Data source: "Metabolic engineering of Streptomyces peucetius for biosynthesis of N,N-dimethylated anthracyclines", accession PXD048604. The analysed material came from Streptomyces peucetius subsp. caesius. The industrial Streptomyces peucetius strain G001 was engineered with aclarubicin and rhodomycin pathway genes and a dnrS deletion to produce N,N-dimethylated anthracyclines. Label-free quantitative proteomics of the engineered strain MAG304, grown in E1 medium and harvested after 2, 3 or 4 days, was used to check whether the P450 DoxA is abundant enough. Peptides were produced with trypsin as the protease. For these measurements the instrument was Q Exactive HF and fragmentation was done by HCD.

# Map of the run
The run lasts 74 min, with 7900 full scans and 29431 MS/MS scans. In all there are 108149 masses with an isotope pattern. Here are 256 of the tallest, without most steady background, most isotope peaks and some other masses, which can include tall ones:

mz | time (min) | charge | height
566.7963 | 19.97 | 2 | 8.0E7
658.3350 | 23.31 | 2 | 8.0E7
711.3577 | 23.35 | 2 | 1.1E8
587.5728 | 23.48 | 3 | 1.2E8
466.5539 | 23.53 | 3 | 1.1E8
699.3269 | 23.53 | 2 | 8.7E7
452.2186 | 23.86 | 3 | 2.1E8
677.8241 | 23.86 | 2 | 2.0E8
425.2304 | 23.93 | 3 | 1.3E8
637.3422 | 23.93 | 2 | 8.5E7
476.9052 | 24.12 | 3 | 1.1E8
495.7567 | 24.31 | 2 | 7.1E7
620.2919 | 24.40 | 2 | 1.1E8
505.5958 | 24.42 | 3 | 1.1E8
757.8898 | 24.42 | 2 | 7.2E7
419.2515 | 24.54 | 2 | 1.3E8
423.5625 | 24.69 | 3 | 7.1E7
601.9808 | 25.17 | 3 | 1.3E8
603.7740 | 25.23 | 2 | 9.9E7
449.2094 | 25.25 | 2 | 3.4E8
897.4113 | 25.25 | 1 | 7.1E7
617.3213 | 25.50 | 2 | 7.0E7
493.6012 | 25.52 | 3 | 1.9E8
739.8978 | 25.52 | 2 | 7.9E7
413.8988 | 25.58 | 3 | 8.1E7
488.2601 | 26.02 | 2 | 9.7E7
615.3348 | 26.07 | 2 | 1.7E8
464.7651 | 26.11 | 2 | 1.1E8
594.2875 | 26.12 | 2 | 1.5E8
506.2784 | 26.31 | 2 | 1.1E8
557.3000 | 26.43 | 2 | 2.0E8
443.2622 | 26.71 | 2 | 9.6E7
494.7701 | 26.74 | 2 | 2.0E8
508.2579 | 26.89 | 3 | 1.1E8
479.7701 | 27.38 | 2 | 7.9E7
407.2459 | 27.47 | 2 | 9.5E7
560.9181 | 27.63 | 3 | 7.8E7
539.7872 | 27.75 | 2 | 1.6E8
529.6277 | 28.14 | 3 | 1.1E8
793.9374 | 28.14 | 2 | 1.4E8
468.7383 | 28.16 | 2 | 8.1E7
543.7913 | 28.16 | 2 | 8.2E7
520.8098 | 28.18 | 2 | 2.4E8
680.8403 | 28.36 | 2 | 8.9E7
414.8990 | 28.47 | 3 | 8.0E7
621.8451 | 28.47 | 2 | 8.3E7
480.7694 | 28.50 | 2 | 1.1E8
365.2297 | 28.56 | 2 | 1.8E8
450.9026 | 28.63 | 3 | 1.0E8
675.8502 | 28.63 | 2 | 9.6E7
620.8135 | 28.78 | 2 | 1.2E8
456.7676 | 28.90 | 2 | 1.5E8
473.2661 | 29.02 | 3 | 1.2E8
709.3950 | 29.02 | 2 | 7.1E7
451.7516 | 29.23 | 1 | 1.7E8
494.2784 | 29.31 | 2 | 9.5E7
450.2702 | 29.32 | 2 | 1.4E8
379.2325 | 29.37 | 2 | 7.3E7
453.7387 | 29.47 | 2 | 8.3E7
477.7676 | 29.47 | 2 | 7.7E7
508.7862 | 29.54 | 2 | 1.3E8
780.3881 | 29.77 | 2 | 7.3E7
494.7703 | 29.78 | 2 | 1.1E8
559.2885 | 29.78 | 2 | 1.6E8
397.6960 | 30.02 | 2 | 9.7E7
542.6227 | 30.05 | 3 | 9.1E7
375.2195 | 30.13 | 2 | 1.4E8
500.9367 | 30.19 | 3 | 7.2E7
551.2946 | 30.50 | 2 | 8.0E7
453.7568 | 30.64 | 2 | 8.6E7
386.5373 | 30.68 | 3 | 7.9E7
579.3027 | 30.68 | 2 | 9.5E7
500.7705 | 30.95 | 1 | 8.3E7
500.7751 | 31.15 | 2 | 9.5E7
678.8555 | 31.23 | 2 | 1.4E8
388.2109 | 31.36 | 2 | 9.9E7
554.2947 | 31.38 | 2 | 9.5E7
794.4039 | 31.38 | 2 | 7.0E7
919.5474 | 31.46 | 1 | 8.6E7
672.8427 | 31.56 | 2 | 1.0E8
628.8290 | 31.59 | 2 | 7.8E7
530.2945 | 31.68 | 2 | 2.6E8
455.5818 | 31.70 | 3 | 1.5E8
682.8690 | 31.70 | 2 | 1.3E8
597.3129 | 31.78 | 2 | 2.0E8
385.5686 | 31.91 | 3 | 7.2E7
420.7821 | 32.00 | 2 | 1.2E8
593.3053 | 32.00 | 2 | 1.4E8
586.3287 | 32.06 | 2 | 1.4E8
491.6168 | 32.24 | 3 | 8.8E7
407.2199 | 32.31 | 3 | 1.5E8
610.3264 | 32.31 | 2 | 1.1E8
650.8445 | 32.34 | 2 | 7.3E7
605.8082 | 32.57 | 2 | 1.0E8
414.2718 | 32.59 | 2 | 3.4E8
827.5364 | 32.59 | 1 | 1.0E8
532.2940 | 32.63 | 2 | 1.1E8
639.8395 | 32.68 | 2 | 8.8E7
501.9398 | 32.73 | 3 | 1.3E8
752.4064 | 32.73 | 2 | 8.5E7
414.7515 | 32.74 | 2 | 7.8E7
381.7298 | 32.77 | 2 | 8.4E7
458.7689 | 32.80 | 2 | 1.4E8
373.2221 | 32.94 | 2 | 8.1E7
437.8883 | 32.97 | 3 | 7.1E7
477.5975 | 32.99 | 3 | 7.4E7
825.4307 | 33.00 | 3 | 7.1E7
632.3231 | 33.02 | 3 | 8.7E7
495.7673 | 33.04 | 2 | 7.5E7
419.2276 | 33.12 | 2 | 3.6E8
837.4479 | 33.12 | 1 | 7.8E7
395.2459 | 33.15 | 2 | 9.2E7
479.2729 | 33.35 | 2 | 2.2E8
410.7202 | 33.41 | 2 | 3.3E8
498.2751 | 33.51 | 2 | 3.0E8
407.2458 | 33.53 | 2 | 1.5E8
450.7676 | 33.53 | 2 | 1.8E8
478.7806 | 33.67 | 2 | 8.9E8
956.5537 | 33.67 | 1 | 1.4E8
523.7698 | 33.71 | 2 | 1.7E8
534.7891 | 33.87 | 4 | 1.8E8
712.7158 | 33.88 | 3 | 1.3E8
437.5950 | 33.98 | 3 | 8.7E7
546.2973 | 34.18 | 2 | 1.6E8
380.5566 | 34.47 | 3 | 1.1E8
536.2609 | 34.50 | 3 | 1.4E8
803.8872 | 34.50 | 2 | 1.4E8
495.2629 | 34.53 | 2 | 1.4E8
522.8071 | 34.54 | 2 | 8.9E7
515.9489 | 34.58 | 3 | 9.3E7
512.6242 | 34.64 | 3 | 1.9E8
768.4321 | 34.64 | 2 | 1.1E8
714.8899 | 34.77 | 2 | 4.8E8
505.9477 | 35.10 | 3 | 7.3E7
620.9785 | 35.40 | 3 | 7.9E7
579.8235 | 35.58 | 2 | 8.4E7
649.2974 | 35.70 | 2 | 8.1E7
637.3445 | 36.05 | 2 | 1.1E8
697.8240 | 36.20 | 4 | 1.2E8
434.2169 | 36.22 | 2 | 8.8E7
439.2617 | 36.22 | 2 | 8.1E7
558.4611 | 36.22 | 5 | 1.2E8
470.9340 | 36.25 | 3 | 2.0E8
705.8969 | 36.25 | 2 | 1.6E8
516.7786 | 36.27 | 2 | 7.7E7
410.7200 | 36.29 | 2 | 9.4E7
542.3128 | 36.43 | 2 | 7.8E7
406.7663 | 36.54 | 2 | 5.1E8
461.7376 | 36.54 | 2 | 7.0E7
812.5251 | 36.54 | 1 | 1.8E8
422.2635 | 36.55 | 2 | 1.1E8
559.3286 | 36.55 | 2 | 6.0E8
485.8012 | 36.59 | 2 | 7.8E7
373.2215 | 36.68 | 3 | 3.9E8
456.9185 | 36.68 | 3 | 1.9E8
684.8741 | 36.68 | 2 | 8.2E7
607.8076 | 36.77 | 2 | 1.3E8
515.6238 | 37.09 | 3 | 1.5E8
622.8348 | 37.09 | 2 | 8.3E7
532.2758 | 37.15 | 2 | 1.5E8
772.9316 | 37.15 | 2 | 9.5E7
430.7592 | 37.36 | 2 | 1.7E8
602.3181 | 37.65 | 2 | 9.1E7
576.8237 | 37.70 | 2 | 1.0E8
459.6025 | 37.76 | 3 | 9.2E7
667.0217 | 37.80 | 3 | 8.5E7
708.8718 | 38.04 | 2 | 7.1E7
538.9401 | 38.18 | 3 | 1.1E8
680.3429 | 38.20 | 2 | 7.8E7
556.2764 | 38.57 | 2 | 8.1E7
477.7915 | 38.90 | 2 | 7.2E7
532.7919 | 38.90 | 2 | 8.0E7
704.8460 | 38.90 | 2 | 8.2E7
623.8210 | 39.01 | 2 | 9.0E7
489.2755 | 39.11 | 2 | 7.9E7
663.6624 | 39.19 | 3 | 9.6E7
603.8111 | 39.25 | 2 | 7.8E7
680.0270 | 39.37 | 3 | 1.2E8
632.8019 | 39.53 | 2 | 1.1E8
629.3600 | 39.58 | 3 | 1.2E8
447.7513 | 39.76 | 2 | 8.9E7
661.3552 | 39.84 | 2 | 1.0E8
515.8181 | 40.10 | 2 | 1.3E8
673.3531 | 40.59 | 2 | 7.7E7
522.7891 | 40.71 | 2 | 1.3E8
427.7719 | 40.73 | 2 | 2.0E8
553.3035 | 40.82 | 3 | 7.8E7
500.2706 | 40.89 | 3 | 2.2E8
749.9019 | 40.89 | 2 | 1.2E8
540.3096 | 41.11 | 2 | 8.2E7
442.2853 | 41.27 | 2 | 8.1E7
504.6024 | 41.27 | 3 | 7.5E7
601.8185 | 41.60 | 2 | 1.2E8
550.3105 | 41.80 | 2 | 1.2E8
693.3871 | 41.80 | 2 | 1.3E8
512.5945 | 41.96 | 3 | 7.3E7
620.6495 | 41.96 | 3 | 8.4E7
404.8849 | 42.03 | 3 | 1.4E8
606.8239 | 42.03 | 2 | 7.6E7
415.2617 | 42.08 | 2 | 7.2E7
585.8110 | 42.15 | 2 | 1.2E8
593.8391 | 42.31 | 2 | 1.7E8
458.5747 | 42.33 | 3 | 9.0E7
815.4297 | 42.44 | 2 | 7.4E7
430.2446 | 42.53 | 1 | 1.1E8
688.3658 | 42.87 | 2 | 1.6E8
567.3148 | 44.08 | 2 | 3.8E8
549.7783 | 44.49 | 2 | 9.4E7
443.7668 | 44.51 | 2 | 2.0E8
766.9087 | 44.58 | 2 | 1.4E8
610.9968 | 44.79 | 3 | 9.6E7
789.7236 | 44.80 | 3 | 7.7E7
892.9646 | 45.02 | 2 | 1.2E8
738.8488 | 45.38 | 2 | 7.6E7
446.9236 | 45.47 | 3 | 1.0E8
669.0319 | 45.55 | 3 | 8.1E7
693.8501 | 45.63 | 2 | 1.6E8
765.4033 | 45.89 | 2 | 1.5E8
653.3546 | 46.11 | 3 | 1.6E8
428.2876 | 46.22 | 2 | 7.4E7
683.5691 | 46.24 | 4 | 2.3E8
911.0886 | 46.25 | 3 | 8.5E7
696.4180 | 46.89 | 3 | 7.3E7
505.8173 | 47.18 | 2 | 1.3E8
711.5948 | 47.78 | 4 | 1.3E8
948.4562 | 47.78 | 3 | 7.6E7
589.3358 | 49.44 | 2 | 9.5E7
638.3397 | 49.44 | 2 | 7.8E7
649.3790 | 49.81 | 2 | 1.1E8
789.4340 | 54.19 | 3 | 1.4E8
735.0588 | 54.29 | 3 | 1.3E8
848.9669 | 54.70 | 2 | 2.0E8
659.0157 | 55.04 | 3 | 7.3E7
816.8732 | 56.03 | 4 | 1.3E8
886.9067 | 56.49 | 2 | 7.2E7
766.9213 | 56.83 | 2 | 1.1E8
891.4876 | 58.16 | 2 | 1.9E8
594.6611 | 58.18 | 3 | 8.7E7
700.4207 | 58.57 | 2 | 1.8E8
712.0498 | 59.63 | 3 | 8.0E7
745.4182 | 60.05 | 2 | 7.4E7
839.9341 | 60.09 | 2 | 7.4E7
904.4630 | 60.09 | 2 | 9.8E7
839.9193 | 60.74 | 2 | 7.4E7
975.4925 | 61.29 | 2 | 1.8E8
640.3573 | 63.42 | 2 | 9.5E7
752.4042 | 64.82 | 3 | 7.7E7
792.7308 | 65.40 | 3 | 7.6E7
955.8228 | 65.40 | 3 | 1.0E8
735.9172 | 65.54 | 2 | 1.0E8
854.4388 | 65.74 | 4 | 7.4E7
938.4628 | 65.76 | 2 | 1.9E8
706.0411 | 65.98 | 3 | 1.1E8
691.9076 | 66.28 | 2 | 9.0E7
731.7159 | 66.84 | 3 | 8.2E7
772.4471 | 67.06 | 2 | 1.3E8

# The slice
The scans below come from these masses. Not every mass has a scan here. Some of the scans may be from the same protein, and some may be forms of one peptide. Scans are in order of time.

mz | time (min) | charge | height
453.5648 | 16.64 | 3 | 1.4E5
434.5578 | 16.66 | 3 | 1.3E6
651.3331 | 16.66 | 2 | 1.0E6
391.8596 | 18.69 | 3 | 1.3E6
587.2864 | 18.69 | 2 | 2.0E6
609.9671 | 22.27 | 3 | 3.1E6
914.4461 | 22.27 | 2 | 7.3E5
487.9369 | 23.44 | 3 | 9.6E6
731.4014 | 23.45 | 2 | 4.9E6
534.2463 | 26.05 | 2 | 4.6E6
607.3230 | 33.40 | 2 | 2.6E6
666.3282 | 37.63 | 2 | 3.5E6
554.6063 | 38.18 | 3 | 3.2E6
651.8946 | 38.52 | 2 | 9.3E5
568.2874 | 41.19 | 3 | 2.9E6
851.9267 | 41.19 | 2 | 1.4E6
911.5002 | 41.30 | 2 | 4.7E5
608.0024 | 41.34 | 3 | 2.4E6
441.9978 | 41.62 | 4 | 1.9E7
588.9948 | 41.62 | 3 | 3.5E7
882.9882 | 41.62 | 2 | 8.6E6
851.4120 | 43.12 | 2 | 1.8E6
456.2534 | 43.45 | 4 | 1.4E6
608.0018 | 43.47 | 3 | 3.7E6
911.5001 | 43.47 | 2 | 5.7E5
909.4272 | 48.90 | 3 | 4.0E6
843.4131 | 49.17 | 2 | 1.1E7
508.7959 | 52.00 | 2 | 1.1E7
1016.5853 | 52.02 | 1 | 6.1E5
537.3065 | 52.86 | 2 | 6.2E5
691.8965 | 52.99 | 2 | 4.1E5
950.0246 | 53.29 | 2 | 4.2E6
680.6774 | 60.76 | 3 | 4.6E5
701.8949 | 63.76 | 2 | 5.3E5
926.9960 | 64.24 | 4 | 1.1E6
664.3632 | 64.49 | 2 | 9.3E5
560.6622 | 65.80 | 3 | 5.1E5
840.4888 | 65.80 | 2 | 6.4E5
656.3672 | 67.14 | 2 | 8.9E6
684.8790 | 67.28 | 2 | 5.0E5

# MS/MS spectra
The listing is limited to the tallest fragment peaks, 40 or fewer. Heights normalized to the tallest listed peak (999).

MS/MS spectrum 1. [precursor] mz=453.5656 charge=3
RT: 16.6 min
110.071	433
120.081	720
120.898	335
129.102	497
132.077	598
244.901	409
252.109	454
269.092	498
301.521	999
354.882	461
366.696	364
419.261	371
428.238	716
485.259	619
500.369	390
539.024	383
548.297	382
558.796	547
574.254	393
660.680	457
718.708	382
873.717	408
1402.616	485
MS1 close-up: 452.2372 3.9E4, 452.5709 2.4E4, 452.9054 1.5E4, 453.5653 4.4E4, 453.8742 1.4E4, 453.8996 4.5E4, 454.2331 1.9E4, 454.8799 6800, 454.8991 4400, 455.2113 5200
Labelled peaks: {"419.261": "y3", "428.238": "y7^2", "485.259": "y9^2", "558.796": "y10^2", "129.102": "y1-H2O", "252.109": "GGH internal", "110.071": "H immonium", "120.081": "F immonium"}
Candidate: NQFGGHAVESK(+57.02)K, probability 40%

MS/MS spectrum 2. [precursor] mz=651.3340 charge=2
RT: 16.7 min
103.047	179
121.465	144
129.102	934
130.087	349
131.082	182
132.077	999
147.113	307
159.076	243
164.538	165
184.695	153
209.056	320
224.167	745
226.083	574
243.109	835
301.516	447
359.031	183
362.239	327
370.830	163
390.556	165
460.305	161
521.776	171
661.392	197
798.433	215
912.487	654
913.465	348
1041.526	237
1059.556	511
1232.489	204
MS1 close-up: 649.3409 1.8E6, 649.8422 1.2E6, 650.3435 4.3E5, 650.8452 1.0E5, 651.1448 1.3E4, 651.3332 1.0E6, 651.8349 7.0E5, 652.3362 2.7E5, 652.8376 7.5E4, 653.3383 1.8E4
Labelled peaks: {"147.113": "y1", "362.239": "y3", "661.392": "y6", "912.487": "y9", "1059.556": "y10", "243.109": "b2", "129.102": "y1-H2O", "130.087": "y1-NH3", "226.083": "b2-NH3"}
Candidate: NQFGGHAVESKK, probability 99%

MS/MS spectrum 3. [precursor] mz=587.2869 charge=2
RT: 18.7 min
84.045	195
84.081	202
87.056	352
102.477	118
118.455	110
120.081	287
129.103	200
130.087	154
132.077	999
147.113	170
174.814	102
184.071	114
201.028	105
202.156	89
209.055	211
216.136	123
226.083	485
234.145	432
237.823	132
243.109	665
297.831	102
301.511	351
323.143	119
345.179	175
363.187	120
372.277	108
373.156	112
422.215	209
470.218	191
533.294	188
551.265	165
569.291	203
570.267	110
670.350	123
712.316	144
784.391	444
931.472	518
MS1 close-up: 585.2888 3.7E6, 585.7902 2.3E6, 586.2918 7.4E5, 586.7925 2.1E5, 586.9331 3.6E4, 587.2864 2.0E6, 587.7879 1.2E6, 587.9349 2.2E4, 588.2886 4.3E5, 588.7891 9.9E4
Compared with scan 2, this peptide measures about 128.09 Da lighter. Recurring here: that scan's b2 and y1. Moved by the same mass: scan 2's y3 to 234.145 (y2 here), y6 to 533.294 (y5 here), y9 to 784.391 (y8 here), y10 to 931.472 (y9 here).
Labelled peaks: {"147.113": "y1", "234.145": "y2", "363.187": "y3", "533.294": "y5", "670.350": "y6", "784.391": "y8", "931.472": "y9", "243.109": "b2", "712.316": "b7", "129.103": "y1-H2O", "130.087": "y1-NH3", "216.136": "y2-H2O", "345.179": "y3-H2O", "226.083": "b2-NH3", "373.156": "b3-NH3", "87.056": "a1", "84.045": "E-H2O immonium", "84.081": "K-NH3 immonium", "120.081": "F immonium"}
Candidate: NQFGGHAVESK, probability 99%

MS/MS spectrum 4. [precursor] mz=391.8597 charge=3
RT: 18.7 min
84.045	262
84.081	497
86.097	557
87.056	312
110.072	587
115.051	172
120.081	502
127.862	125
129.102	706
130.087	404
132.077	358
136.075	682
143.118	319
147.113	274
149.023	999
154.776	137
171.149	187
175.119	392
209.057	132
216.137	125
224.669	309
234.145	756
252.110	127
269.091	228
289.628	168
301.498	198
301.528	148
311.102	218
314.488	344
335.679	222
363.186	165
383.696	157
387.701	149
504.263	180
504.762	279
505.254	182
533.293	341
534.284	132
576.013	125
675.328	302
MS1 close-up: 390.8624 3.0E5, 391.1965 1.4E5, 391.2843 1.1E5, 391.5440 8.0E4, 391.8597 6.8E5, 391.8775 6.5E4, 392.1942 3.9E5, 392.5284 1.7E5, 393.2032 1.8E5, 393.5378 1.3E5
Same neutral mass as scan 3, in a different charge state and at about the same time. Shared peaks include that scan's y1, y2, y3 and y5.
Labelled peaks: {"147.113": "y1", "234.145": "y2", "363.186": "y3", "533.293": "y5", "335.679": "y6^2", "129.102": "y1-H2O", "130.087": "y1-NH3", "216.137": "y2-H2O", "383.696": "y8-H2O^2", "87.056": "a1", "252.110": "GGH internal", "84.045": "E-H2O immonium", "84.081": "K-NH3 immonium", "110.072": "H immonium", "120.081": "F immonium"}
Candidate: NQFGGHAVESK, probability 99%

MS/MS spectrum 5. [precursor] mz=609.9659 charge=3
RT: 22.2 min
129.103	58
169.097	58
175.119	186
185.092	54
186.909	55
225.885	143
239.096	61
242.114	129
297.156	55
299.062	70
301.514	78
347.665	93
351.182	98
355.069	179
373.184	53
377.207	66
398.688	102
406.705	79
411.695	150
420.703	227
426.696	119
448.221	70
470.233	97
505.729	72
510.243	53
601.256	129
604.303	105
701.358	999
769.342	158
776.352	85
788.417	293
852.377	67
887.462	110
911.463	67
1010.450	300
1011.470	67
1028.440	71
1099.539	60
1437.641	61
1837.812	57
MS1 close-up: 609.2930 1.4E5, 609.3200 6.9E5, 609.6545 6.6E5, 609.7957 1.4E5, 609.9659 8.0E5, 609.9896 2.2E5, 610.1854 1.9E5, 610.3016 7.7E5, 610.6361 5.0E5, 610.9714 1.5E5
Labelled peaks: {"175.119": "y1", "604.303": "y5", "701.358": "y6", "351.182": "y6^2", "887.462": "y8", "601.256": "b5", "769.342": "b7", "852.377": "b8-H2O", "426.696": "b8-H2O^2", "1010.450": "b10-H2O", "505.729": "b10-H2O^2", "169.097": "PA internal", "297.156": "PAQ internal"}
Candidate: AERDEPATASVPAQTER, probability 90%

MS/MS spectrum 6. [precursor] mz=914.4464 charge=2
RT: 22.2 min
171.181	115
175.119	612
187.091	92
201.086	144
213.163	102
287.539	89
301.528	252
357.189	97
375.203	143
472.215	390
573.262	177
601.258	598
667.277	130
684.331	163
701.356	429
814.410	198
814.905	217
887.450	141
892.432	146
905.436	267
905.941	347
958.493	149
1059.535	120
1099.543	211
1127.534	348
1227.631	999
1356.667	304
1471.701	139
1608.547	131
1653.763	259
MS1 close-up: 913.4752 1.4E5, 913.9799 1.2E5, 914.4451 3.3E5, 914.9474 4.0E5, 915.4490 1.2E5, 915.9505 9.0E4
Same neutral mass as scan 5, at another charge and at about the same time. Shared peaks include scan 5's b5, y1, y6 and y8.
Labelled peaks: {"175.119": "y1", "701.356": "y6", "887.450": "y8", "958.493": "y9", "1059.535": "y10", "1227.631": "y12", "1356.667": "y13", "1471.701": "y14", "814.410": "y15^2", "201.086": "b2", "357.189": "b3", "472.215": "b4", "601.258": "b5", "1127.534": "b11", "1653.763": "b16", "684.331": "y6-NH3", "573.262": "a5", "1099.543": "a11", "905.436": "p-H2O^2", "905.941": "p-NH3^2", "814.905": "y15^2+i"}
Candidate: AERDEPATASVPAQTER, probability 99%

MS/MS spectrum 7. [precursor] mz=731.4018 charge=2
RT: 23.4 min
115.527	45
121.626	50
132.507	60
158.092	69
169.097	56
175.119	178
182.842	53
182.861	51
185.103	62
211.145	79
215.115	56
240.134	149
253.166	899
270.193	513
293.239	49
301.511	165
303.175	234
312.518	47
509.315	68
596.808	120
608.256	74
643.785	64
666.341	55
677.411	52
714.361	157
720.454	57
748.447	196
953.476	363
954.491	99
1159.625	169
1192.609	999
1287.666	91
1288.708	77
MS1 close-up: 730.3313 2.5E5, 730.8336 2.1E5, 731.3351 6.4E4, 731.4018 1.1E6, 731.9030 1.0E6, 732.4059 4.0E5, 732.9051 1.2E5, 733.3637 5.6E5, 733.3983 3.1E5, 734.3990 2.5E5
Labelled peaks: {"175.119": "y1", "303.175": "y3", "714.361": "y8", "953.476": "y11", "1192.609": "y14", "596.808": "y14^2", "270.193": "b2", "509.315": "b5", "677.411": "b7", "748.447": "b8", "1159.625": "b13", "1287.666": "b15", "158.092": "y1-NH3", "215.115": "y2-NH3", "666.341": "y15-NH3^2", "253.166": "b2-NH3", "720.454": "a8", "169.097": "PA internal", "240.134": "PAA internal"}
Candidate: IRPAAPAAPGAGEAGR, probability 90%

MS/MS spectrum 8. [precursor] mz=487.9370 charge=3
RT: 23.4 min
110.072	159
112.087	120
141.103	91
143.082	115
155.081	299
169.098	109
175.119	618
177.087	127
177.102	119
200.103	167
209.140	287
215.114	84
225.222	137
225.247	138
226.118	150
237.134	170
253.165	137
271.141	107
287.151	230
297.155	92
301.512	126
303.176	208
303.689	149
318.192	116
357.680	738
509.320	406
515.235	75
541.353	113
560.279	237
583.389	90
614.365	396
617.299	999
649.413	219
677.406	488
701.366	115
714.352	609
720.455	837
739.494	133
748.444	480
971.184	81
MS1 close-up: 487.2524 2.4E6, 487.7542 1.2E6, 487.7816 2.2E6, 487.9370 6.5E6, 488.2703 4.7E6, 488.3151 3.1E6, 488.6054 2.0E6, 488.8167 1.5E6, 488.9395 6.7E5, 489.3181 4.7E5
Same neutral mass as scan 7, at another charge and at about the same time. Recurring here: scan 7's b5, b7, b8, y1, y3 and y8.
Labelled peaks: {"175.119": "y1", "303.176": "y3", "560.279": "y6", "617.299": "y7", "714.352": "y8", "357.680": "y8^2", "509.320": "b5", "303.689": "b6^2", "677.406": "b7", "748.444": "b8", "215.114": "y2-NH3", "253.165": "b2-NH3", "649.413": "a7", "720.455": "a8", "141.103": "PA-CO internal", "143.082": "AA internal", "155.081": "PG internal", "169.098": "PA internal", "226.118": "APG internal", "297.155": "AAPG internal", "112.087": "R-NH3 immonium"}
Candidate: IRPAAPAAPGAGEAGR, probability 99%

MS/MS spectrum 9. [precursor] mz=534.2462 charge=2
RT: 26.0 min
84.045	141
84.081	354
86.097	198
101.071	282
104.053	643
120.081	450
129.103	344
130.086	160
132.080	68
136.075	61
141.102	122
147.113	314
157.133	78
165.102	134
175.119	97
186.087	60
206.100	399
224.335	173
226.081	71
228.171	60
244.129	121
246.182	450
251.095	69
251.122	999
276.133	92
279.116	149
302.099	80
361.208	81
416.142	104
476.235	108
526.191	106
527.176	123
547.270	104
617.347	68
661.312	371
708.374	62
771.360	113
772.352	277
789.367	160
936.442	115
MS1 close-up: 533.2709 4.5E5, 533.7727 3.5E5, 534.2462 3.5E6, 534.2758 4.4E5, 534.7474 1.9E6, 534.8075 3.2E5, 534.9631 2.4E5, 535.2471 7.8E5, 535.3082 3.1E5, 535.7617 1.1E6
Labelled peaks: {"147.113": "y1", "246.182": "y2", "361.208": "y3", "476.235": "y4", "547.270": "y5", "661.312": "y6", "789.367": "y7", "936.442": "y8", "279.116": "b2", "129.103": "y1-H2O", "130.086": "y1-NH3", "228.171": "y2-H2O", "771.360": "y7-H2O", "772.352": "y7-NH3", "251.122": "a2", "186.087": "NA internal", "276.133": "FQ internal", "302.099": "ADD internal", "416.142": "NADD internal", "84.045": "Q-NH3 immonium", "84.081": "K-NH3 immonium", "101.071": "Q immonium", "104.053": "M immonium", "120.081": "F immonium"}
Candidate: MFQNADDVK, probability 99%

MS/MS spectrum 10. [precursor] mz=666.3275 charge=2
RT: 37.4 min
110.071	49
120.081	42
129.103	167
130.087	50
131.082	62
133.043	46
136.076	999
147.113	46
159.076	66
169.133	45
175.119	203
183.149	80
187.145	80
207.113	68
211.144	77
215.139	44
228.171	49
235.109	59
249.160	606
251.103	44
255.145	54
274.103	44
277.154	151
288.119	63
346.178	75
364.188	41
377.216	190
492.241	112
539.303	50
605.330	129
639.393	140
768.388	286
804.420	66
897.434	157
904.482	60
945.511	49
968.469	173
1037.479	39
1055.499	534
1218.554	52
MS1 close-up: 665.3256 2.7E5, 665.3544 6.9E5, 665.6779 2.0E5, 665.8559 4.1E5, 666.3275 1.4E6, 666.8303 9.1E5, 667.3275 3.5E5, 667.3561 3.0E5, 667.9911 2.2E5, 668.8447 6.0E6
Labelled peaks: {"175.119": "y1", "377.216": "y3", "492.241": "y4", "605.330": "y5", "768.388": "y6", "897.434": "y7", "968.469": "y8", "1055.499": "y9", "1218.554": "y10", "277.154": "b2", "364.188": "b3", "1037.479": "y9-H2O", "346.178": "b3-H2O", "249.160": "a2", "131.082": "SA-CO internal", "159.076": "SA internal", "251.103": "YS internal", "288.119": "SAE internal", "136.076": "Y immonium"}
Candidate: LYSAEYLDTTR, probability 99%

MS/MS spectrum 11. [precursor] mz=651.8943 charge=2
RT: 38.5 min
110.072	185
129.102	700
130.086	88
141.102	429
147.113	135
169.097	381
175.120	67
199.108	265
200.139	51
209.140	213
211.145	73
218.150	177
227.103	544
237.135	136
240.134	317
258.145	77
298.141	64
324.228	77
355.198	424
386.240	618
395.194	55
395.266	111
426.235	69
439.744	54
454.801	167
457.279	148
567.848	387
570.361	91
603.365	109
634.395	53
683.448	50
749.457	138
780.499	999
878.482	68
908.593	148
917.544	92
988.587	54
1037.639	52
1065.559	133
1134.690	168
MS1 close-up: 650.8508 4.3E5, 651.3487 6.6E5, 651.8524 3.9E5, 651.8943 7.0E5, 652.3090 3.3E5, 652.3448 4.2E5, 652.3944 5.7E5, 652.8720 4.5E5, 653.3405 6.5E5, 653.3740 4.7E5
Labelled peaks: no assignments
Candidate: no peptide assigned

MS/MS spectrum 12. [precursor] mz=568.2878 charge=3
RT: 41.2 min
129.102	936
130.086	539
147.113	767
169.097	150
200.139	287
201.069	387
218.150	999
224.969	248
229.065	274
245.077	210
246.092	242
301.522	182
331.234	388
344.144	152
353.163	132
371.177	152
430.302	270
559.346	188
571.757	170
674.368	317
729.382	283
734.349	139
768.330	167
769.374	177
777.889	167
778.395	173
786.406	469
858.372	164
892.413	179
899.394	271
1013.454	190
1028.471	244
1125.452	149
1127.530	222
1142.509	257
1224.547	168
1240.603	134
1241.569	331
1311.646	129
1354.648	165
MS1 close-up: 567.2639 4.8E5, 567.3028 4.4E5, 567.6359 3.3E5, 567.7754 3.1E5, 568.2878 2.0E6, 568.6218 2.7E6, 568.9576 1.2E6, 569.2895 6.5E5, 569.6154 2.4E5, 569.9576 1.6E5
Labelled peaks: {"147.113": "y1", "218.150": "y2", "331.234": "y3", "430.302": "y4", "559.346": "y5", "674.368": "y6", "729.382": "y13^2", "786.406": "y14^2", "246.092": "b2", "129.102": "y1-H2O", "130.086": "y1-NH3", "200.139": "y2-H2O", "777.889": "y14-NH3^2", "229.065": "b2-NH3", "734.349": "b13-H2O^2", "245.077": "DE internal", "344.144": "DLD internal", "778.395": "y14-NH3^2+i"}
Candidate: MNGIDRNDLDEVIAK, probability 99%

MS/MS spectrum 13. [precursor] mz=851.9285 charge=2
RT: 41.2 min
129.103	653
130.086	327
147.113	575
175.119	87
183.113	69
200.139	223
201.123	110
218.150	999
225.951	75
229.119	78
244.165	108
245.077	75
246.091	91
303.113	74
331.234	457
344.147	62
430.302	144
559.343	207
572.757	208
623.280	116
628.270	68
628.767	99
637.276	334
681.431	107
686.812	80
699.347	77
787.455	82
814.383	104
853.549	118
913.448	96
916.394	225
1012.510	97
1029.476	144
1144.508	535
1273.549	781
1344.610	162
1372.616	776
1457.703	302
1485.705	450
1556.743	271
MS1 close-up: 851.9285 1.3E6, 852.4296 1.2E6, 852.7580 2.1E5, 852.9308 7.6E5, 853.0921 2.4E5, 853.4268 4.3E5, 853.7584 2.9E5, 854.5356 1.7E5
The same neutral mass as scan 12, at another charge and at about the same time. The peaks in common include that scan's b2, y1, y2, y3, y4 and y5.
Labelled peaks: {"147.113": "y1", "218.150": "y2", "331.234": "y3", "430.302": "y4", "559.343": "y5", "787.455": "y7", "246.091": "b2", "303.113": "b3", "916.394": "b8", "1029.476": "b9", "1144.508": "b10", "572.757": "b10^2", "1273.549": "b11", "637.276": "b11^2", "1372.616": "b12", "686.812": "b12^2", "1485.705": "b13", "1556.743": "b14", "129.103": "y1-H2O", "130.086": "y1-NH3", "200.139": "y2-H2O", "201.123": "y2-NH3", "628.270": "b11-H2O^2", "628.767": "b11-NH3^2", "1457.703": "a13", "229.119": "ID internal", "245.077": "DE internal", "344.147": "DLD internal"}
Candidate: MNGIDRNDLDEVIAK, probability 99%

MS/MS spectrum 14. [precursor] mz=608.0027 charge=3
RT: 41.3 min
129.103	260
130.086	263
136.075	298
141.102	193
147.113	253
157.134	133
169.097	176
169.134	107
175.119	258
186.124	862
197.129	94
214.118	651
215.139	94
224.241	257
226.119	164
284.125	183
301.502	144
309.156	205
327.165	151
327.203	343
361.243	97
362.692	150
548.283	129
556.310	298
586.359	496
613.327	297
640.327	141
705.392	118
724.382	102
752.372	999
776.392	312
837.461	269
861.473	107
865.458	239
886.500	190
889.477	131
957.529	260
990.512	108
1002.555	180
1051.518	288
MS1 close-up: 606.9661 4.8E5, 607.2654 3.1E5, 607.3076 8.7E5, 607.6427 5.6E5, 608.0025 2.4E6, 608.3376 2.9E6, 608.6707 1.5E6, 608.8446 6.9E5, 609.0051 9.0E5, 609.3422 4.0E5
Labelled peaks: {"147.113": "y1", "361.243": "y3", "586.359": "y5", "886.500": "y7", "957.529": "y8", "548.283": "b4", "752.372": "b6", "865.458": "b7", "1051.518": "b9", "129.103": "y1-H2O", "130.086": "y1-NH3", "724.382": "a6", "837.461": "a7", "309.156": "PQT-H2O internal", "327.165": "PQT internal", "136.075": "Y immonium"}
Candidate: YRDLFGIADK(+57.02)PQTIK, probability 90%

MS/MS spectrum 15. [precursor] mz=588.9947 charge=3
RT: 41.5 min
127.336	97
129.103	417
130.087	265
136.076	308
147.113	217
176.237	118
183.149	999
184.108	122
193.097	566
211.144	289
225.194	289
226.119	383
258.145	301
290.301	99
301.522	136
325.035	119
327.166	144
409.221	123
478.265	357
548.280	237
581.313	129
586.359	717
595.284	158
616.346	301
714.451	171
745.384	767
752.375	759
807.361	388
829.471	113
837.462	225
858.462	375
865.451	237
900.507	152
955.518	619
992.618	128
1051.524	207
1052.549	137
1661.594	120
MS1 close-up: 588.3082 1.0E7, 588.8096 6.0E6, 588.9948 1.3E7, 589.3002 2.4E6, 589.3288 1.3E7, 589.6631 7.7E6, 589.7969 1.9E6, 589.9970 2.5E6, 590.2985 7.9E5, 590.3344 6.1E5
Relative to scan 14, the neutral mass is about 57.02 Da lighter. The peaks in common include that scan's b4, b6, b7, b9, y1 and y5. Moved by the same mass: scan 14's y7 to 829.471, y8 to 900.507.
Labelled peaks: {"147.113": "y1", "586.359": "y5", "714.451": "y6", "829.471": "y7", "900.507": "y8", "548.280": "b4", "752.375": "b6", "865.451": "b7", "1051.524": "b9", "129.103": "y1-H2O", "130.087": "y1-NH3", "581.313": "b10-H2O^2", "837.462": "a7", "327.166": "PQT internal", "136.076": "Y immonium"}
Candidate: YRDLFGIADKPQTIK, probability 99%
Probable second peptide in the scan: GYPIEQLAER (2+), giving y5 616.346, y6 745.384, y7 858.462, y8 955.518

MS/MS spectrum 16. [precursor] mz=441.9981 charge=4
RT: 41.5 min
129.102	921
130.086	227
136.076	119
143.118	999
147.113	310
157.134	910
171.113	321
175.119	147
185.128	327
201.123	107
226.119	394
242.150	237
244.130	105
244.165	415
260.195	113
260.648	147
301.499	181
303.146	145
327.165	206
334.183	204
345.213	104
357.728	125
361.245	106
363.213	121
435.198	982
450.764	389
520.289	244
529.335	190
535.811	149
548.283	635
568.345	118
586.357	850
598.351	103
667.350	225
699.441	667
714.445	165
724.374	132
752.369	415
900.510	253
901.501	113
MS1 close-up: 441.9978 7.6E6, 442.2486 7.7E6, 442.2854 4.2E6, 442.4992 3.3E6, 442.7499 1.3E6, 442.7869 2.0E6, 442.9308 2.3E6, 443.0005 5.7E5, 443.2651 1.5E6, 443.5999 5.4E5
Same neutral mass as scan 15, at another charge and at about the same time. The peaks in common include that scan's b4, b6, y1, y5, y6 and y8.
Labelled peaks: {"147.113": "y1", "260.195": "y2", "361.245": "y3", "586.357": "y5", "714.445": "y6", "357.728": "y6^2", "900.510": "y8", "450.764": "y8^2", "535.811": "y10^2", "435.198": "b3", "548.283": "b4", "752.369": "b6", "129.102": "y1-H2O", "130.086": "y1-NH3", "568.345": "y5-H2O", "303.146": "b2-NH3", "520.289": "a4", "724.374": "a6", "143.118": "GI-CO internal", "171.113": "GI internal", "226.119": "PQ internal", "244.130": "DK internal", "327.165": "PQT internal", "136.076": "Y immonium"}
Candidate: YRDLFGIADKPQTIK, probability 99%
Probable second peptide in the scan: ALGIALTPK (2+), giving b2 185.128, b3 242.150, y2 244.165, y3 345.213, y5 529.335, y7 699.441

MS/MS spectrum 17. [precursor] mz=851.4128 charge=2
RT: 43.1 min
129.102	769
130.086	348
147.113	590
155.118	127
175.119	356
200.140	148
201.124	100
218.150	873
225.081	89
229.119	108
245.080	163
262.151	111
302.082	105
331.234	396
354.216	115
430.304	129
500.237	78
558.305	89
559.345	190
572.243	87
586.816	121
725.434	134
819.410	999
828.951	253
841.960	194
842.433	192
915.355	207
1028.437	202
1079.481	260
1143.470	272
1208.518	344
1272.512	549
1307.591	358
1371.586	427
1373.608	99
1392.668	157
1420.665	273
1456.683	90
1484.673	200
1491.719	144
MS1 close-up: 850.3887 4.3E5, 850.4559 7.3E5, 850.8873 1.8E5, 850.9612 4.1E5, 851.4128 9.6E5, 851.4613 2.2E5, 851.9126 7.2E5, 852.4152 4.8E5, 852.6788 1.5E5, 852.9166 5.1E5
Against scan 12, the neutral mass is about 1.03 Da lighter. Recurring here: scan 12's y1, y2, y3, y4 and y5.
Labelled peaks: {"147.113": "y1", "218.150": "y2", "331.234": "y3", "430.304": "y4", "559.345": "y5", "586.816": "y10^2", "302.082": "b3", "915.355": "b8", "1028.437": "b9", "1143.470": "b10", "572.243": "b10^2", "1272.512": "b11", "1371.586": "b12", "1484.673": "b13", "129.102": "y1-H2O", "130.086": "y1-NH3", "200.140": "y2-H2O", "201.124": "y2-NH3", "1079.481": "b10-CH4SO", "1208.518": "b11-CH4SO", "1307.591": "b12-CH4SO", "1420.665": "b13-CH4SO", "1456.683": "a13", "819.410": "p-CH4SO^2", "229.119": "ID internal"}
Candidate: M(+15.99)N(-17.03)GIDRNDLDEVIAK, probability 70%

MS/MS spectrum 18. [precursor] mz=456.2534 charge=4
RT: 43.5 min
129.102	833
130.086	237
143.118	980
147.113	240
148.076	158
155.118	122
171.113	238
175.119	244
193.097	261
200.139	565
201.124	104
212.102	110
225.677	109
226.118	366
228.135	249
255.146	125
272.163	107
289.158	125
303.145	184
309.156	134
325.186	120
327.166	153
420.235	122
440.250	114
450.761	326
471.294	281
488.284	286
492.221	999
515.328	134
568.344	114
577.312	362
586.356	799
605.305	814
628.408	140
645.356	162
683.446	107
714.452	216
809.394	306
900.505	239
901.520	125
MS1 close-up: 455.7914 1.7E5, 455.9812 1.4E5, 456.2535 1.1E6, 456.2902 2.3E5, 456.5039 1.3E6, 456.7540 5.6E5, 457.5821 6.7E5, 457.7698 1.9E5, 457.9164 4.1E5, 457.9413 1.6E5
Compared with scan 16, the neutral mass is about 57.02 Da heavier. Shared peaks include that scan's y1, y5, y6 and y8^2. Shifted by that mass: scan 16's b3 to 492.221, b4 to 605.305, b6 to 809.394.
Labelled peaks: {"147.113": "y1", "586.356": "y5", "714.452": "y6", "450.761": "y8^2", "492.221": "b3", "605.305": "b4", "809.394": "b6", "129.102": "y1-H2O", "130.086": "y1-NH3", "471.294": "y4-H2O", "568.344": "y5-H2O", "193.097": "a1", "577.312": "a4", "143.118": "GI-CO internal", "171.113": "GI internal", "226.118": "PQ internal", "309.156": "PQT-H2O internal", "327.166": "PQT internal", "440.250": "PQTI internal"}
Candidate: (+57.02)-YRDLFGIADKPQTIK, probability 70%

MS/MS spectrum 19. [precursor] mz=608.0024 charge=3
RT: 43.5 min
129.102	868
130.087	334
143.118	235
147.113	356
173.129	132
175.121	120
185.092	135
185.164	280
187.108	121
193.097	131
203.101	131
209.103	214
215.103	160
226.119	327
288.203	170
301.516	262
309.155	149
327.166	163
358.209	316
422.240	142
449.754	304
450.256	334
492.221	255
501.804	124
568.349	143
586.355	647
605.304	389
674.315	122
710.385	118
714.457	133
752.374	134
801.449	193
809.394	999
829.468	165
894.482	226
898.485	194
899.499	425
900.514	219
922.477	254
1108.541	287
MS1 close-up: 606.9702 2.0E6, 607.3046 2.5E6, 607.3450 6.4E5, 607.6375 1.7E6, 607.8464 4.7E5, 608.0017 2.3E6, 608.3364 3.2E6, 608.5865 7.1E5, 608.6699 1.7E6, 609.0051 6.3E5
Relative to scan 16, this peptide measures about 57.02 Da heavier. The peaks in common include scan 16's y1, y5, y6 and y8. Moved by the same mass: that scan's b3 to 492.221, b4 to 605.304, b6 to 809.394.
Labelled peaks: {"147.113": "y1", "586.355": "y5", "714.457": "y6", "829.468": "y7", "900.514": "y8", "801.449": "y14^2", "492.221": "b3", "605.304": "b4", "752.374": "b5", "809.394": "b6", "922.477": "b7", "1108.541": "b9", "129.102": "y1-H2O", "130.087": "y1-NH3", "568.349": "y5-H2O", "193.097": "a1", "894.482": "a7", "226.119": "PQ internal", "309.155": "PQT-H2O internal", "327.166": "PQT internal"}
Candidate: (+57.02)-YRDLFGIADKPQTIK, probability 85%

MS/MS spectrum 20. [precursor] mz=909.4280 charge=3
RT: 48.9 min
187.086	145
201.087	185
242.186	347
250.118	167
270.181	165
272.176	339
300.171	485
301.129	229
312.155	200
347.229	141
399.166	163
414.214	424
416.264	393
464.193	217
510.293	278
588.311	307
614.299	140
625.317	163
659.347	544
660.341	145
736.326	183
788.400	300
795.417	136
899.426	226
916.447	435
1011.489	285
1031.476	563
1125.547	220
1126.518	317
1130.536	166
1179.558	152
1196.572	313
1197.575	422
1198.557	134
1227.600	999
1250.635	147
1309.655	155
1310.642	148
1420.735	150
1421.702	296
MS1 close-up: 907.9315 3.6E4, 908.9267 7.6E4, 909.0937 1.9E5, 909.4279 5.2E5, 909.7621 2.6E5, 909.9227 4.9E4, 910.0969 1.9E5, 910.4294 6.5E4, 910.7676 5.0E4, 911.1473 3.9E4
Labelled peaks: {"416.264": "y3", "588.311": "y5", "659.347": "y6", "788.400": "y7", "916.447": "y8", "1031.476": "y9", "1130.536": "y10", "1227.600": "y11", "614.299": "y11^2", "300.171": "b2", "414.214": "b3", "899.426": "y8-NH3", "272.176": "a2", "201.087": "EA internal", "301.129": "WN internal", "312.155": "PVD internal", "464.193": "WNY internal"}
Candidate: IWNYWTGGKDNYPVDQEAGDQIR isolated at M+1, probability 85%

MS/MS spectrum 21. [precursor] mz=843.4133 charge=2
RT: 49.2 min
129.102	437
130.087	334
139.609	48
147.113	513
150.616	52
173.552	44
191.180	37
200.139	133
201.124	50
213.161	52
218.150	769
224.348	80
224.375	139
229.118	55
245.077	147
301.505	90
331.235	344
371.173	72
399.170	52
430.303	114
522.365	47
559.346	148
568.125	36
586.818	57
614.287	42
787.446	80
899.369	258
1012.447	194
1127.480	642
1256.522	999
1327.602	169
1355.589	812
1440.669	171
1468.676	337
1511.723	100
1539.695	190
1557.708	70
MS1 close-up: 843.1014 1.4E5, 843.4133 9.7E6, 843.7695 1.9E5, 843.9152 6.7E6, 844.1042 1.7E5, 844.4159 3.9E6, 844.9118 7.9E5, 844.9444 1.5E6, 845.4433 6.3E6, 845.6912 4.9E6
Compared with scan 12, the neutral mass is about 17.03 Da lighter. Shared peaks include that scan's y1, y2, y3, y4 and y5.
Labelled peaks: {"147.113": "y1", "218.150": "y2", "331.235": "y3", "430.303": "y4", "559.346": "y5", "586.818": "y10^2", "399.170": "b4", "899.369": "b8", "1012.447": "b9", "1127.480": "b10", "1256.522": "b11", "1355.589": "b12", "1468.676": "b13", "129.102": "y1-H2O", "130.087": "y1-NH3", "200.139": "y2-H2O", "201.124": "y2-NH3", "371.173": "a4", "1327.602": "a12", "213.161": "VI internal", "229.118": "ID internal", "245.077": "DE internal"}
Candidate: MN(-17.03)GIDRNDLDEVIAK, probability 70%

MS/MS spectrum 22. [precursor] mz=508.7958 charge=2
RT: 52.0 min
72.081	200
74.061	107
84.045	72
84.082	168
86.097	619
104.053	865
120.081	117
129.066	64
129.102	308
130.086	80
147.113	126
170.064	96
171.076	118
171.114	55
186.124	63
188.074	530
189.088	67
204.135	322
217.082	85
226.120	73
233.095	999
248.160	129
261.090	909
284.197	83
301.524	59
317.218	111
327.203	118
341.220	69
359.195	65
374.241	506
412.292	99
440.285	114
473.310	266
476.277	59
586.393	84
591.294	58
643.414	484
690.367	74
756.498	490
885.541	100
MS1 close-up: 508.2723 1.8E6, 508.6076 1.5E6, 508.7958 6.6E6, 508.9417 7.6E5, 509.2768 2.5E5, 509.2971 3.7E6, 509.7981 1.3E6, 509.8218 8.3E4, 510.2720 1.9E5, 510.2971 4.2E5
Labelled peaks: {"147.113": "y1", "204.135": "y2", "317.218": "y3", "374.241": "y4", "473.310": "y5", "586.393": "y6", "643.414": "y7", "756.498": "y8", "885.541": "y9", "261.090": "b2", "129.102": "y1-H2O", "130.086": "y1-NH3", "186.124": "y2-H2O", "233.095": "a2", "171.114": "LG internal", "284.197": "LGL internal", "327.203": "GLVG internal", "72.081": "V immonium", "84.045": "E-H2O immonium", "84.082": "K-NH3 immonium", "86.097": "L/I immonium", "104.053": "M immonium"}
Candidate: MELGLVGLGK, probability 99%

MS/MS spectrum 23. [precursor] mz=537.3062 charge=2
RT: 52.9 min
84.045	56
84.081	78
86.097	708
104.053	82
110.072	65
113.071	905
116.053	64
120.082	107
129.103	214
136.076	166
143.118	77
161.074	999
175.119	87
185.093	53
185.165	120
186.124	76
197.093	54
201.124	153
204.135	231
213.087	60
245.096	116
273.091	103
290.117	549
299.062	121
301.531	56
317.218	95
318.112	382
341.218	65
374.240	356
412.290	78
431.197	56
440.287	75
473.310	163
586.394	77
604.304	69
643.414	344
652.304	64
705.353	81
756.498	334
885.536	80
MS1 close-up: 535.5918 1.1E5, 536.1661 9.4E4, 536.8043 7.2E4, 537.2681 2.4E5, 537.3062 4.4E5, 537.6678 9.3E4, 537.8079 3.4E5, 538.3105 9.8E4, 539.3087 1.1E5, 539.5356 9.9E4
Relative to scan 22, this peptide measures about 57.02 Da heavier. Recurring here: scan 22's y2, y3, y4, y5, y6, y7, y8 and y9. Shifted by that mass: scan 22's b2 to 318.112.
Labelled peaks: {"204.135": "y2", "317.218": "y3", "374.240": "y4", "473.310": "y5", "586.394": "y6", "643.414": "y7", "756.498": "y8", "885.536": "y9", "318.112": "b2", "431.197": "b3", "129.103": "y1-H2O", "186.124": "y2-H2O", "161.074": "a1", "290.117": "a2", "84.045": "E-H2O immonium", "84.081": "K-NH3 immonium", "86.097": "L/I immonium", "104.053": "M immonium"}
Candidate: (+57.02)-MELGLVGLGK, probability 75%; alternatively M(+57.02)ELGLVGLGK, probability 15%

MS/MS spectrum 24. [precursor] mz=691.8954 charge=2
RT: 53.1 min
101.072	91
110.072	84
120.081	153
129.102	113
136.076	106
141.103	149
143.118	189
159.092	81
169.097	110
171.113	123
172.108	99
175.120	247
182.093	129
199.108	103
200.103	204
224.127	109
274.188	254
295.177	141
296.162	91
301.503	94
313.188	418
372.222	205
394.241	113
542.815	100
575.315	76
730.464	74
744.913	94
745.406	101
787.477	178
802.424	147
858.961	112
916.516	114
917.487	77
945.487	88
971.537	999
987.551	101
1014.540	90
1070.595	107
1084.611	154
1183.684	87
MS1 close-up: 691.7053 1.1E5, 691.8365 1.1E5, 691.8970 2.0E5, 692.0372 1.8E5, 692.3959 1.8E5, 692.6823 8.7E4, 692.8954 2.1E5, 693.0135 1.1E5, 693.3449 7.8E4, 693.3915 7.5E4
Labelled peaks: {"175.120": "y1", "971.537": "y9", "1070.595": "y10", "1183.684": "y11", "200.103": "b2", "313.188": "b3", "182.093": "b2-H2O", "295.177": "b3-H2O", "296.162": "b3-NH3", "394.241": "b4-H2O", "101.072": "a1", "172.108": "a2"}
Candidate: QALVPSPVLTAMR, probability 90%

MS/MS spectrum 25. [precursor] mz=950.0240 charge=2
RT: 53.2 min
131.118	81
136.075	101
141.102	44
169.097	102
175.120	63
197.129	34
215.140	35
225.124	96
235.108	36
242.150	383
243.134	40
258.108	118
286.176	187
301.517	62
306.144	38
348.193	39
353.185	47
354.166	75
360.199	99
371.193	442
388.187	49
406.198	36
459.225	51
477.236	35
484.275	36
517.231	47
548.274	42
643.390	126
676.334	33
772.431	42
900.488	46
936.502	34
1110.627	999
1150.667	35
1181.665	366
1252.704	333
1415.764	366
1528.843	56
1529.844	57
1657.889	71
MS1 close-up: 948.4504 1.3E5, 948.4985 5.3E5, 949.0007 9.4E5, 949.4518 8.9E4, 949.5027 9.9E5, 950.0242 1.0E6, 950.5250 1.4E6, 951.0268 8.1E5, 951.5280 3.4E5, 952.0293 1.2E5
Labelled peaks: no assignments
Candidate: none found

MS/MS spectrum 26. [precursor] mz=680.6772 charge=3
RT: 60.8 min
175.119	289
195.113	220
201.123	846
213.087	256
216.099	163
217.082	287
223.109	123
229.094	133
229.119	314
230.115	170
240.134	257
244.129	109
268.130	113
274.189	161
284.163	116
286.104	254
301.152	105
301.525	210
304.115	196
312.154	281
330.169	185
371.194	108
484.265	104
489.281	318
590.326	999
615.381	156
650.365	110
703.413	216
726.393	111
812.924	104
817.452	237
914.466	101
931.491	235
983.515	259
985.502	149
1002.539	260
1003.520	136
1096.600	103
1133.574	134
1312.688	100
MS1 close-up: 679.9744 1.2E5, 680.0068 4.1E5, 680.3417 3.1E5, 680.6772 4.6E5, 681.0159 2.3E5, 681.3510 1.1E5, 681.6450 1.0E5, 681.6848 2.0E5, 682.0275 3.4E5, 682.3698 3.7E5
Labelled peaks: {"175.119": "y1", "484.265": "y4", "726.393": "y6", "983.515": "y9", "1096.600": "y10", "1312.688": "y12", "217.082": "b2", "304.115": "b3", "286.104": "b3-H2O"}
Candidate: TDSLPDVSELGTVLEHTAR, probability 90%

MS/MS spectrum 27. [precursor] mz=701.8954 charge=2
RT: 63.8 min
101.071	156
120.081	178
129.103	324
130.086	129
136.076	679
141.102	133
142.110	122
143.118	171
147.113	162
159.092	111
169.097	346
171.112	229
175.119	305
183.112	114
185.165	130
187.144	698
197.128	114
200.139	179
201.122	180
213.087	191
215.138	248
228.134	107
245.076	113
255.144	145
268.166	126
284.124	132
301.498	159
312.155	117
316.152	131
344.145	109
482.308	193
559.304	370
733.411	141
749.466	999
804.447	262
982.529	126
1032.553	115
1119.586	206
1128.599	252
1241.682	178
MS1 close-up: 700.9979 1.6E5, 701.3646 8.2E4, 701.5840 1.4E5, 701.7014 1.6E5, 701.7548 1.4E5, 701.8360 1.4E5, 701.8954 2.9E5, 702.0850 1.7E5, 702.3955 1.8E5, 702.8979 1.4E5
Labelled peaks: {"147.113": "y1", "733.411": "y7", "804.447": "y8", "1032.553": "y10", "1119.586": "y11", "171.112": "b2", "129.103": "y1-H2O", "130.086": "y1-NH3", "200.139": "y2-H2O", "201.122": "y2-NH3", "143.118": "a2"}
Candidate: LGLSDIASSLDLAK, probability 90%

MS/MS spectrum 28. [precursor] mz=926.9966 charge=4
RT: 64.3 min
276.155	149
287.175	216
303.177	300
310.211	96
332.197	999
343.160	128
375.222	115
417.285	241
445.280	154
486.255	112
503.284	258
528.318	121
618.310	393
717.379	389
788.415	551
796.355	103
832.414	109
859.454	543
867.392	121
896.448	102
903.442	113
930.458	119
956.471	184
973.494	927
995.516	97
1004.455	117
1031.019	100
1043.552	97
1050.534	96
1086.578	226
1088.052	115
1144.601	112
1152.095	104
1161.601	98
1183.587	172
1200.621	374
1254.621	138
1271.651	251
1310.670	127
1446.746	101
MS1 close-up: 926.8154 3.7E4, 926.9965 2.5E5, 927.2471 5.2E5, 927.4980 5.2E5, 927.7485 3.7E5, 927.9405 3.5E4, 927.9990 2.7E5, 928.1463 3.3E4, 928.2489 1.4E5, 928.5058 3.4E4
Labelled peaks: {"276.155": "y2", "375.222": "y3", "503.284": "y4", "618.310": "y5", "717.379": "y6", "788.415": "y7", "859.454": "y8", "973.494": "y9", "1086.578": "y10", "1200.621": "y11", "1271.651": "y12", "332.197": "b3", "445.280": "b4", "1310.670": "b12", "486.255": "y4-NH3", "956.471": "y9-NH3", "1183.587": "y11-NH3", "1254.621": "y12-NH3", "528.318": "b5-H2O", "1152.095": "b22-H2O^2", "417.285": "a4", "343.160": "LDN internal"}
Candidate: FALITLDNGLDHTKPTTIGPQSLANLNAAVDQVEK, probability 90%

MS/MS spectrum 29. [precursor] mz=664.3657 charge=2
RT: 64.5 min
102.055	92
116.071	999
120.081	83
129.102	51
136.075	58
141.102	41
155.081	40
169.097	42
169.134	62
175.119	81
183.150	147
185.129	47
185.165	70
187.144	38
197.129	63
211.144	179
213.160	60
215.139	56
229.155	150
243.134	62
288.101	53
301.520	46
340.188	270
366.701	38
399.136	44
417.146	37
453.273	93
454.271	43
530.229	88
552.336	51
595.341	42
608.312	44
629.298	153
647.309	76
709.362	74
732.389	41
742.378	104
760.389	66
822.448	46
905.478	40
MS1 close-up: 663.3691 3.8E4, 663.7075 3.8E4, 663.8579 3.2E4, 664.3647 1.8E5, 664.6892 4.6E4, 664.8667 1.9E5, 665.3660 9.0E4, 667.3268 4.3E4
Labelled peaks: {"116.071": "y1", "229.155": "y2", "213.160": "b2", "647.309": "b6", "760.389": "b7", "211.144": "y2-H2O", "340.188": "y3-H2O", "453.273": "y4-H2O", "629.298": "b6-H2O", "742.378": "b7-H2O", "185.165": "a2", "187.144": "TI-CO internal", "197.129": "TI-H2O internal", "215.139": "TI internal", "243.134": "LE internal", "102.055": "E immonium"}
Candidate: VLEGM(+15.99)TIPLELP, probability 90%

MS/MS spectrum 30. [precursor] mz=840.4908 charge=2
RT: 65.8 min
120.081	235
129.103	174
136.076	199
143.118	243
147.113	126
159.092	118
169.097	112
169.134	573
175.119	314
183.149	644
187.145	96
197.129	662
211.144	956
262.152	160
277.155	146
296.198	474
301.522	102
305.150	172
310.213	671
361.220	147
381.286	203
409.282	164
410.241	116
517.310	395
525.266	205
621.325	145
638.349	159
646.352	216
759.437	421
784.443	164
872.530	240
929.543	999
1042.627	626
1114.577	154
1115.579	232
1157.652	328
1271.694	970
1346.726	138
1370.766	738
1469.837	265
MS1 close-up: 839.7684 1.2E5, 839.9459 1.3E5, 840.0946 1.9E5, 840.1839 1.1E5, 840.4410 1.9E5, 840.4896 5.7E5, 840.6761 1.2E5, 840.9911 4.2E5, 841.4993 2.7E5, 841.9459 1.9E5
Labelled peaks: {"175.119": "y1", "262.152": "y2", "361.220": "y3", "517.310": "y5", "646.352": "y6", "759.437": "y7", "872.530": "y8", "929.543": "y9", "1042.627": "y10", "1157.652": "y11", "1271.694": "y12", "1370.766": "y13", "1469.837": "y14", "211.144": "b2", "310.213": "b3", "409.282": "b4", "638.349": "b6", "621.325": "b6-NH3", "183.149": "a2", "381.286": "a4", "169.134": "PV-CO internal", "197.129": "PV internal", "296.198": "PVV internal", "410.241": "PVVN internal", "525.266": "PVVND internal"}
Candidate: LPVVNDLGLLEGVVSR, probability 99%

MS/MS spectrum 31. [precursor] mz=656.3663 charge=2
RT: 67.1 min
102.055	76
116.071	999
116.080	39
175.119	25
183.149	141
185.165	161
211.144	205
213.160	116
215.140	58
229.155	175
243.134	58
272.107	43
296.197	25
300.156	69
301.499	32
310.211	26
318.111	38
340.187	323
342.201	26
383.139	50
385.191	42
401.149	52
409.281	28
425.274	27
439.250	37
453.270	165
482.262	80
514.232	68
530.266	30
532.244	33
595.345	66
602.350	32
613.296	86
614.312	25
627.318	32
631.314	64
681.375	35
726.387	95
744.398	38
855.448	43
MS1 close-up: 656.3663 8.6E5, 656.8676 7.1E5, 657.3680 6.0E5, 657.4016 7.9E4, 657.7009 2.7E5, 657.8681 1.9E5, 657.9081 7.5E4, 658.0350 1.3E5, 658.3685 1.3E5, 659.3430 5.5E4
Against scan 29, the neutral mass is about 16.00 Da lighter. Shared peaks include scan 29's b2, y1 and y2. Shifted by that mass: scan 29's b6 to 631.314, b7 to 744.398.
Labelled peaks: {"116.071": "y1", "229.155": "y2", "213.160": "b2", "342.201": "b3", "530.266": "b5", "631.314": "b6", "744.398": "b7", "211.144": "y2-H2O", "340.187": "y3-H2O", "453.270": "y4-H2O", "613.296": "b6-H2O", "726.387": "b7-H2O", "185.165": "a2", "215.140": "TI internal", "243.134": "LE internal", "300.156": "LEG internal", "318.111": "EGM internal", "425.274": "TIPL internal", "102.055": "E immonium"}
Candidate: VLEGMTIPLELP, probability 99%

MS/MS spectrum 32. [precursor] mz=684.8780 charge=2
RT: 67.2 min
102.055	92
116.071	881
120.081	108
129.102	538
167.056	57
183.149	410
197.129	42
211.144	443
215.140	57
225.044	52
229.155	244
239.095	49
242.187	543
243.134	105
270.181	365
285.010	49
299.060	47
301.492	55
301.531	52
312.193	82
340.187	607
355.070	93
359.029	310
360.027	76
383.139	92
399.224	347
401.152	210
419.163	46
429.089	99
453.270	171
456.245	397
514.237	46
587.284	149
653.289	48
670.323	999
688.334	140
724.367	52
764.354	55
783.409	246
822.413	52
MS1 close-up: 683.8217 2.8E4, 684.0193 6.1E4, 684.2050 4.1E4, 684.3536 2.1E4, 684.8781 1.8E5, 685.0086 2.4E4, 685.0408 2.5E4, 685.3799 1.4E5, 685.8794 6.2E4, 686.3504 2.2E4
Relative to scan 31, the neutral mass is about 57.02 Da heavier. The peaks in common include that scan's y1 and y2. Moved by the same mass: that scan's b2 to 270.181, b3 to 399.224, b5 to 587.284, b6 to 688.334.
Labelled peaks: {"116.071": "y1", "229.155": "y2", "270.181": "b2", "399.224": "b3", "456.245": "b4", "587.284": "b5", "688.334": "b6", "211.144": "y2-H2O", "340.187": "y3-H2O", "453.270": "y4-H2O", "670.323": "b6-H2O", "783.409": "b7-H2O", "129.102": "a1", "242.187": "a2", "197.129": "TI-H2O internal", "215.140": "TI internal", "243.134": "LE internal", "312.193": "TIP internal", "419.163": "EGMT internal", "102.055": "E immonium"}
Candidate: (+57.02)-VLEGMTIPLELP, probability 75%

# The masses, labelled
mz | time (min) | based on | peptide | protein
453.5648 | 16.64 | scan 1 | NQFGGHAVESK(+57.02)K (only a guess) | gnd, if the peptide is right
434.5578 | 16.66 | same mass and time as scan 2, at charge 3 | NQFGGHAVESKK | gnd
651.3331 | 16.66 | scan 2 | NQFGGHAVESKK | gnd
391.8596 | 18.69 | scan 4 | NQFGGHAVESK | gnd
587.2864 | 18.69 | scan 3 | NQFGGHAVESK | gnd
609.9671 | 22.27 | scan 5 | AERDEPATASVPAQTER | -
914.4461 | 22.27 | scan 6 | AERDEPATASVPAQTER | -
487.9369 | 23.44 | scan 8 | IRPAAPAAPGAGEAGR | -
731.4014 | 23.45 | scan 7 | IRPAAPAAPGAGEAGR | -
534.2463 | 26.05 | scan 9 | MFQNADDVK | -
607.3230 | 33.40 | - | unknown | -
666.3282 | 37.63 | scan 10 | LYSAEYLDTTR | -
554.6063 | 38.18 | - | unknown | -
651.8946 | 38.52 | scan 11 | unknown | -
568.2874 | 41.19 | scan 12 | MNGIDRNDLDEVIAK | -
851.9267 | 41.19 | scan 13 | MNGIDRNDLDEVIAK | -
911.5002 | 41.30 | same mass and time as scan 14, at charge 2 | YRDLFGIADK(+57.02)PQTIK | -
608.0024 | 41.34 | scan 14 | YRDLFGIADK(+57.02)PQTIK | -
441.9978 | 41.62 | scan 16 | YRDLFGIADKPQTIK | -
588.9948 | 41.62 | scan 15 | YRDLFGIADKPQTIK | -
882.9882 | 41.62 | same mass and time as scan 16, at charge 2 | YRDLFGIADKPQTIK | -
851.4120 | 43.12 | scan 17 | M(+15.99)N(-17.03)GIDRNDLDEVIAK (uncertain) | -
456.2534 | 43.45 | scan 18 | (+57.02)-YRDLFGIADKPQTIK (uncertain) | -
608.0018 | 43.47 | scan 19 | (+57.02)-YRDLFGIADKPQTIK | -
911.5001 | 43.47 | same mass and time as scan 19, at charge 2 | (+57.02)-YRDLFGIADKPQTIK | -
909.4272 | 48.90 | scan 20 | IWNYWTGGKDNYPVDQEAGDQIR isolated at M+1 | -
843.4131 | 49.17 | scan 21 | MN(-17.03)GIDRNDLDEVIAK (uncertain) | -
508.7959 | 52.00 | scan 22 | MELGLVGLGK | gnd
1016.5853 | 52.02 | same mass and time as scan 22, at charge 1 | MELGLVGLGK | gnd
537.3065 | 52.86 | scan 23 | (+57.02)-MELGLVGLGK (site uncertain) | gnd
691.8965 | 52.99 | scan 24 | QALVPSPVLTAMR | -
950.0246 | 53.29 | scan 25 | unknown | -
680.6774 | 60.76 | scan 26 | TDSLPDVSELGTVLEHTAR | -
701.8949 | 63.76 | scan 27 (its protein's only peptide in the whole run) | LGLSDIASSLDLAK | IclR family transcriptional regulator (A0ABY6I4N6) (rests on one peptide)
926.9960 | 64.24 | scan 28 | FALITLDNGLDHTKPTTIGPQSLANLNAAVDQVEK | -
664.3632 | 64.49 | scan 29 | VLEGM(+15.99)TIPLELP | -
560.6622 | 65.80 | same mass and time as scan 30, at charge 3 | LPVVNDLGLLEGVVSR | -
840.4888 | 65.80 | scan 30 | LPVVNDLGLLEGVVSR | -
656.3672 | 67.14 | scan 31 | VLEGMTIPLELP | -
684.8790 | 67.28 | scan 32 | (+57.02)-VLEGMTIPLELP (uncertain) | -

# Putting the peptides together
- Scans 2, 3, 4, 22 and 23: 3 peptides of Decarboxylating 6-phosphogluconate dehydrogenase (gnd, A0ABY6I8G8). These scans cover residues 1-10 and 281-292 of its 292 residues. Scan 1 may belong here too.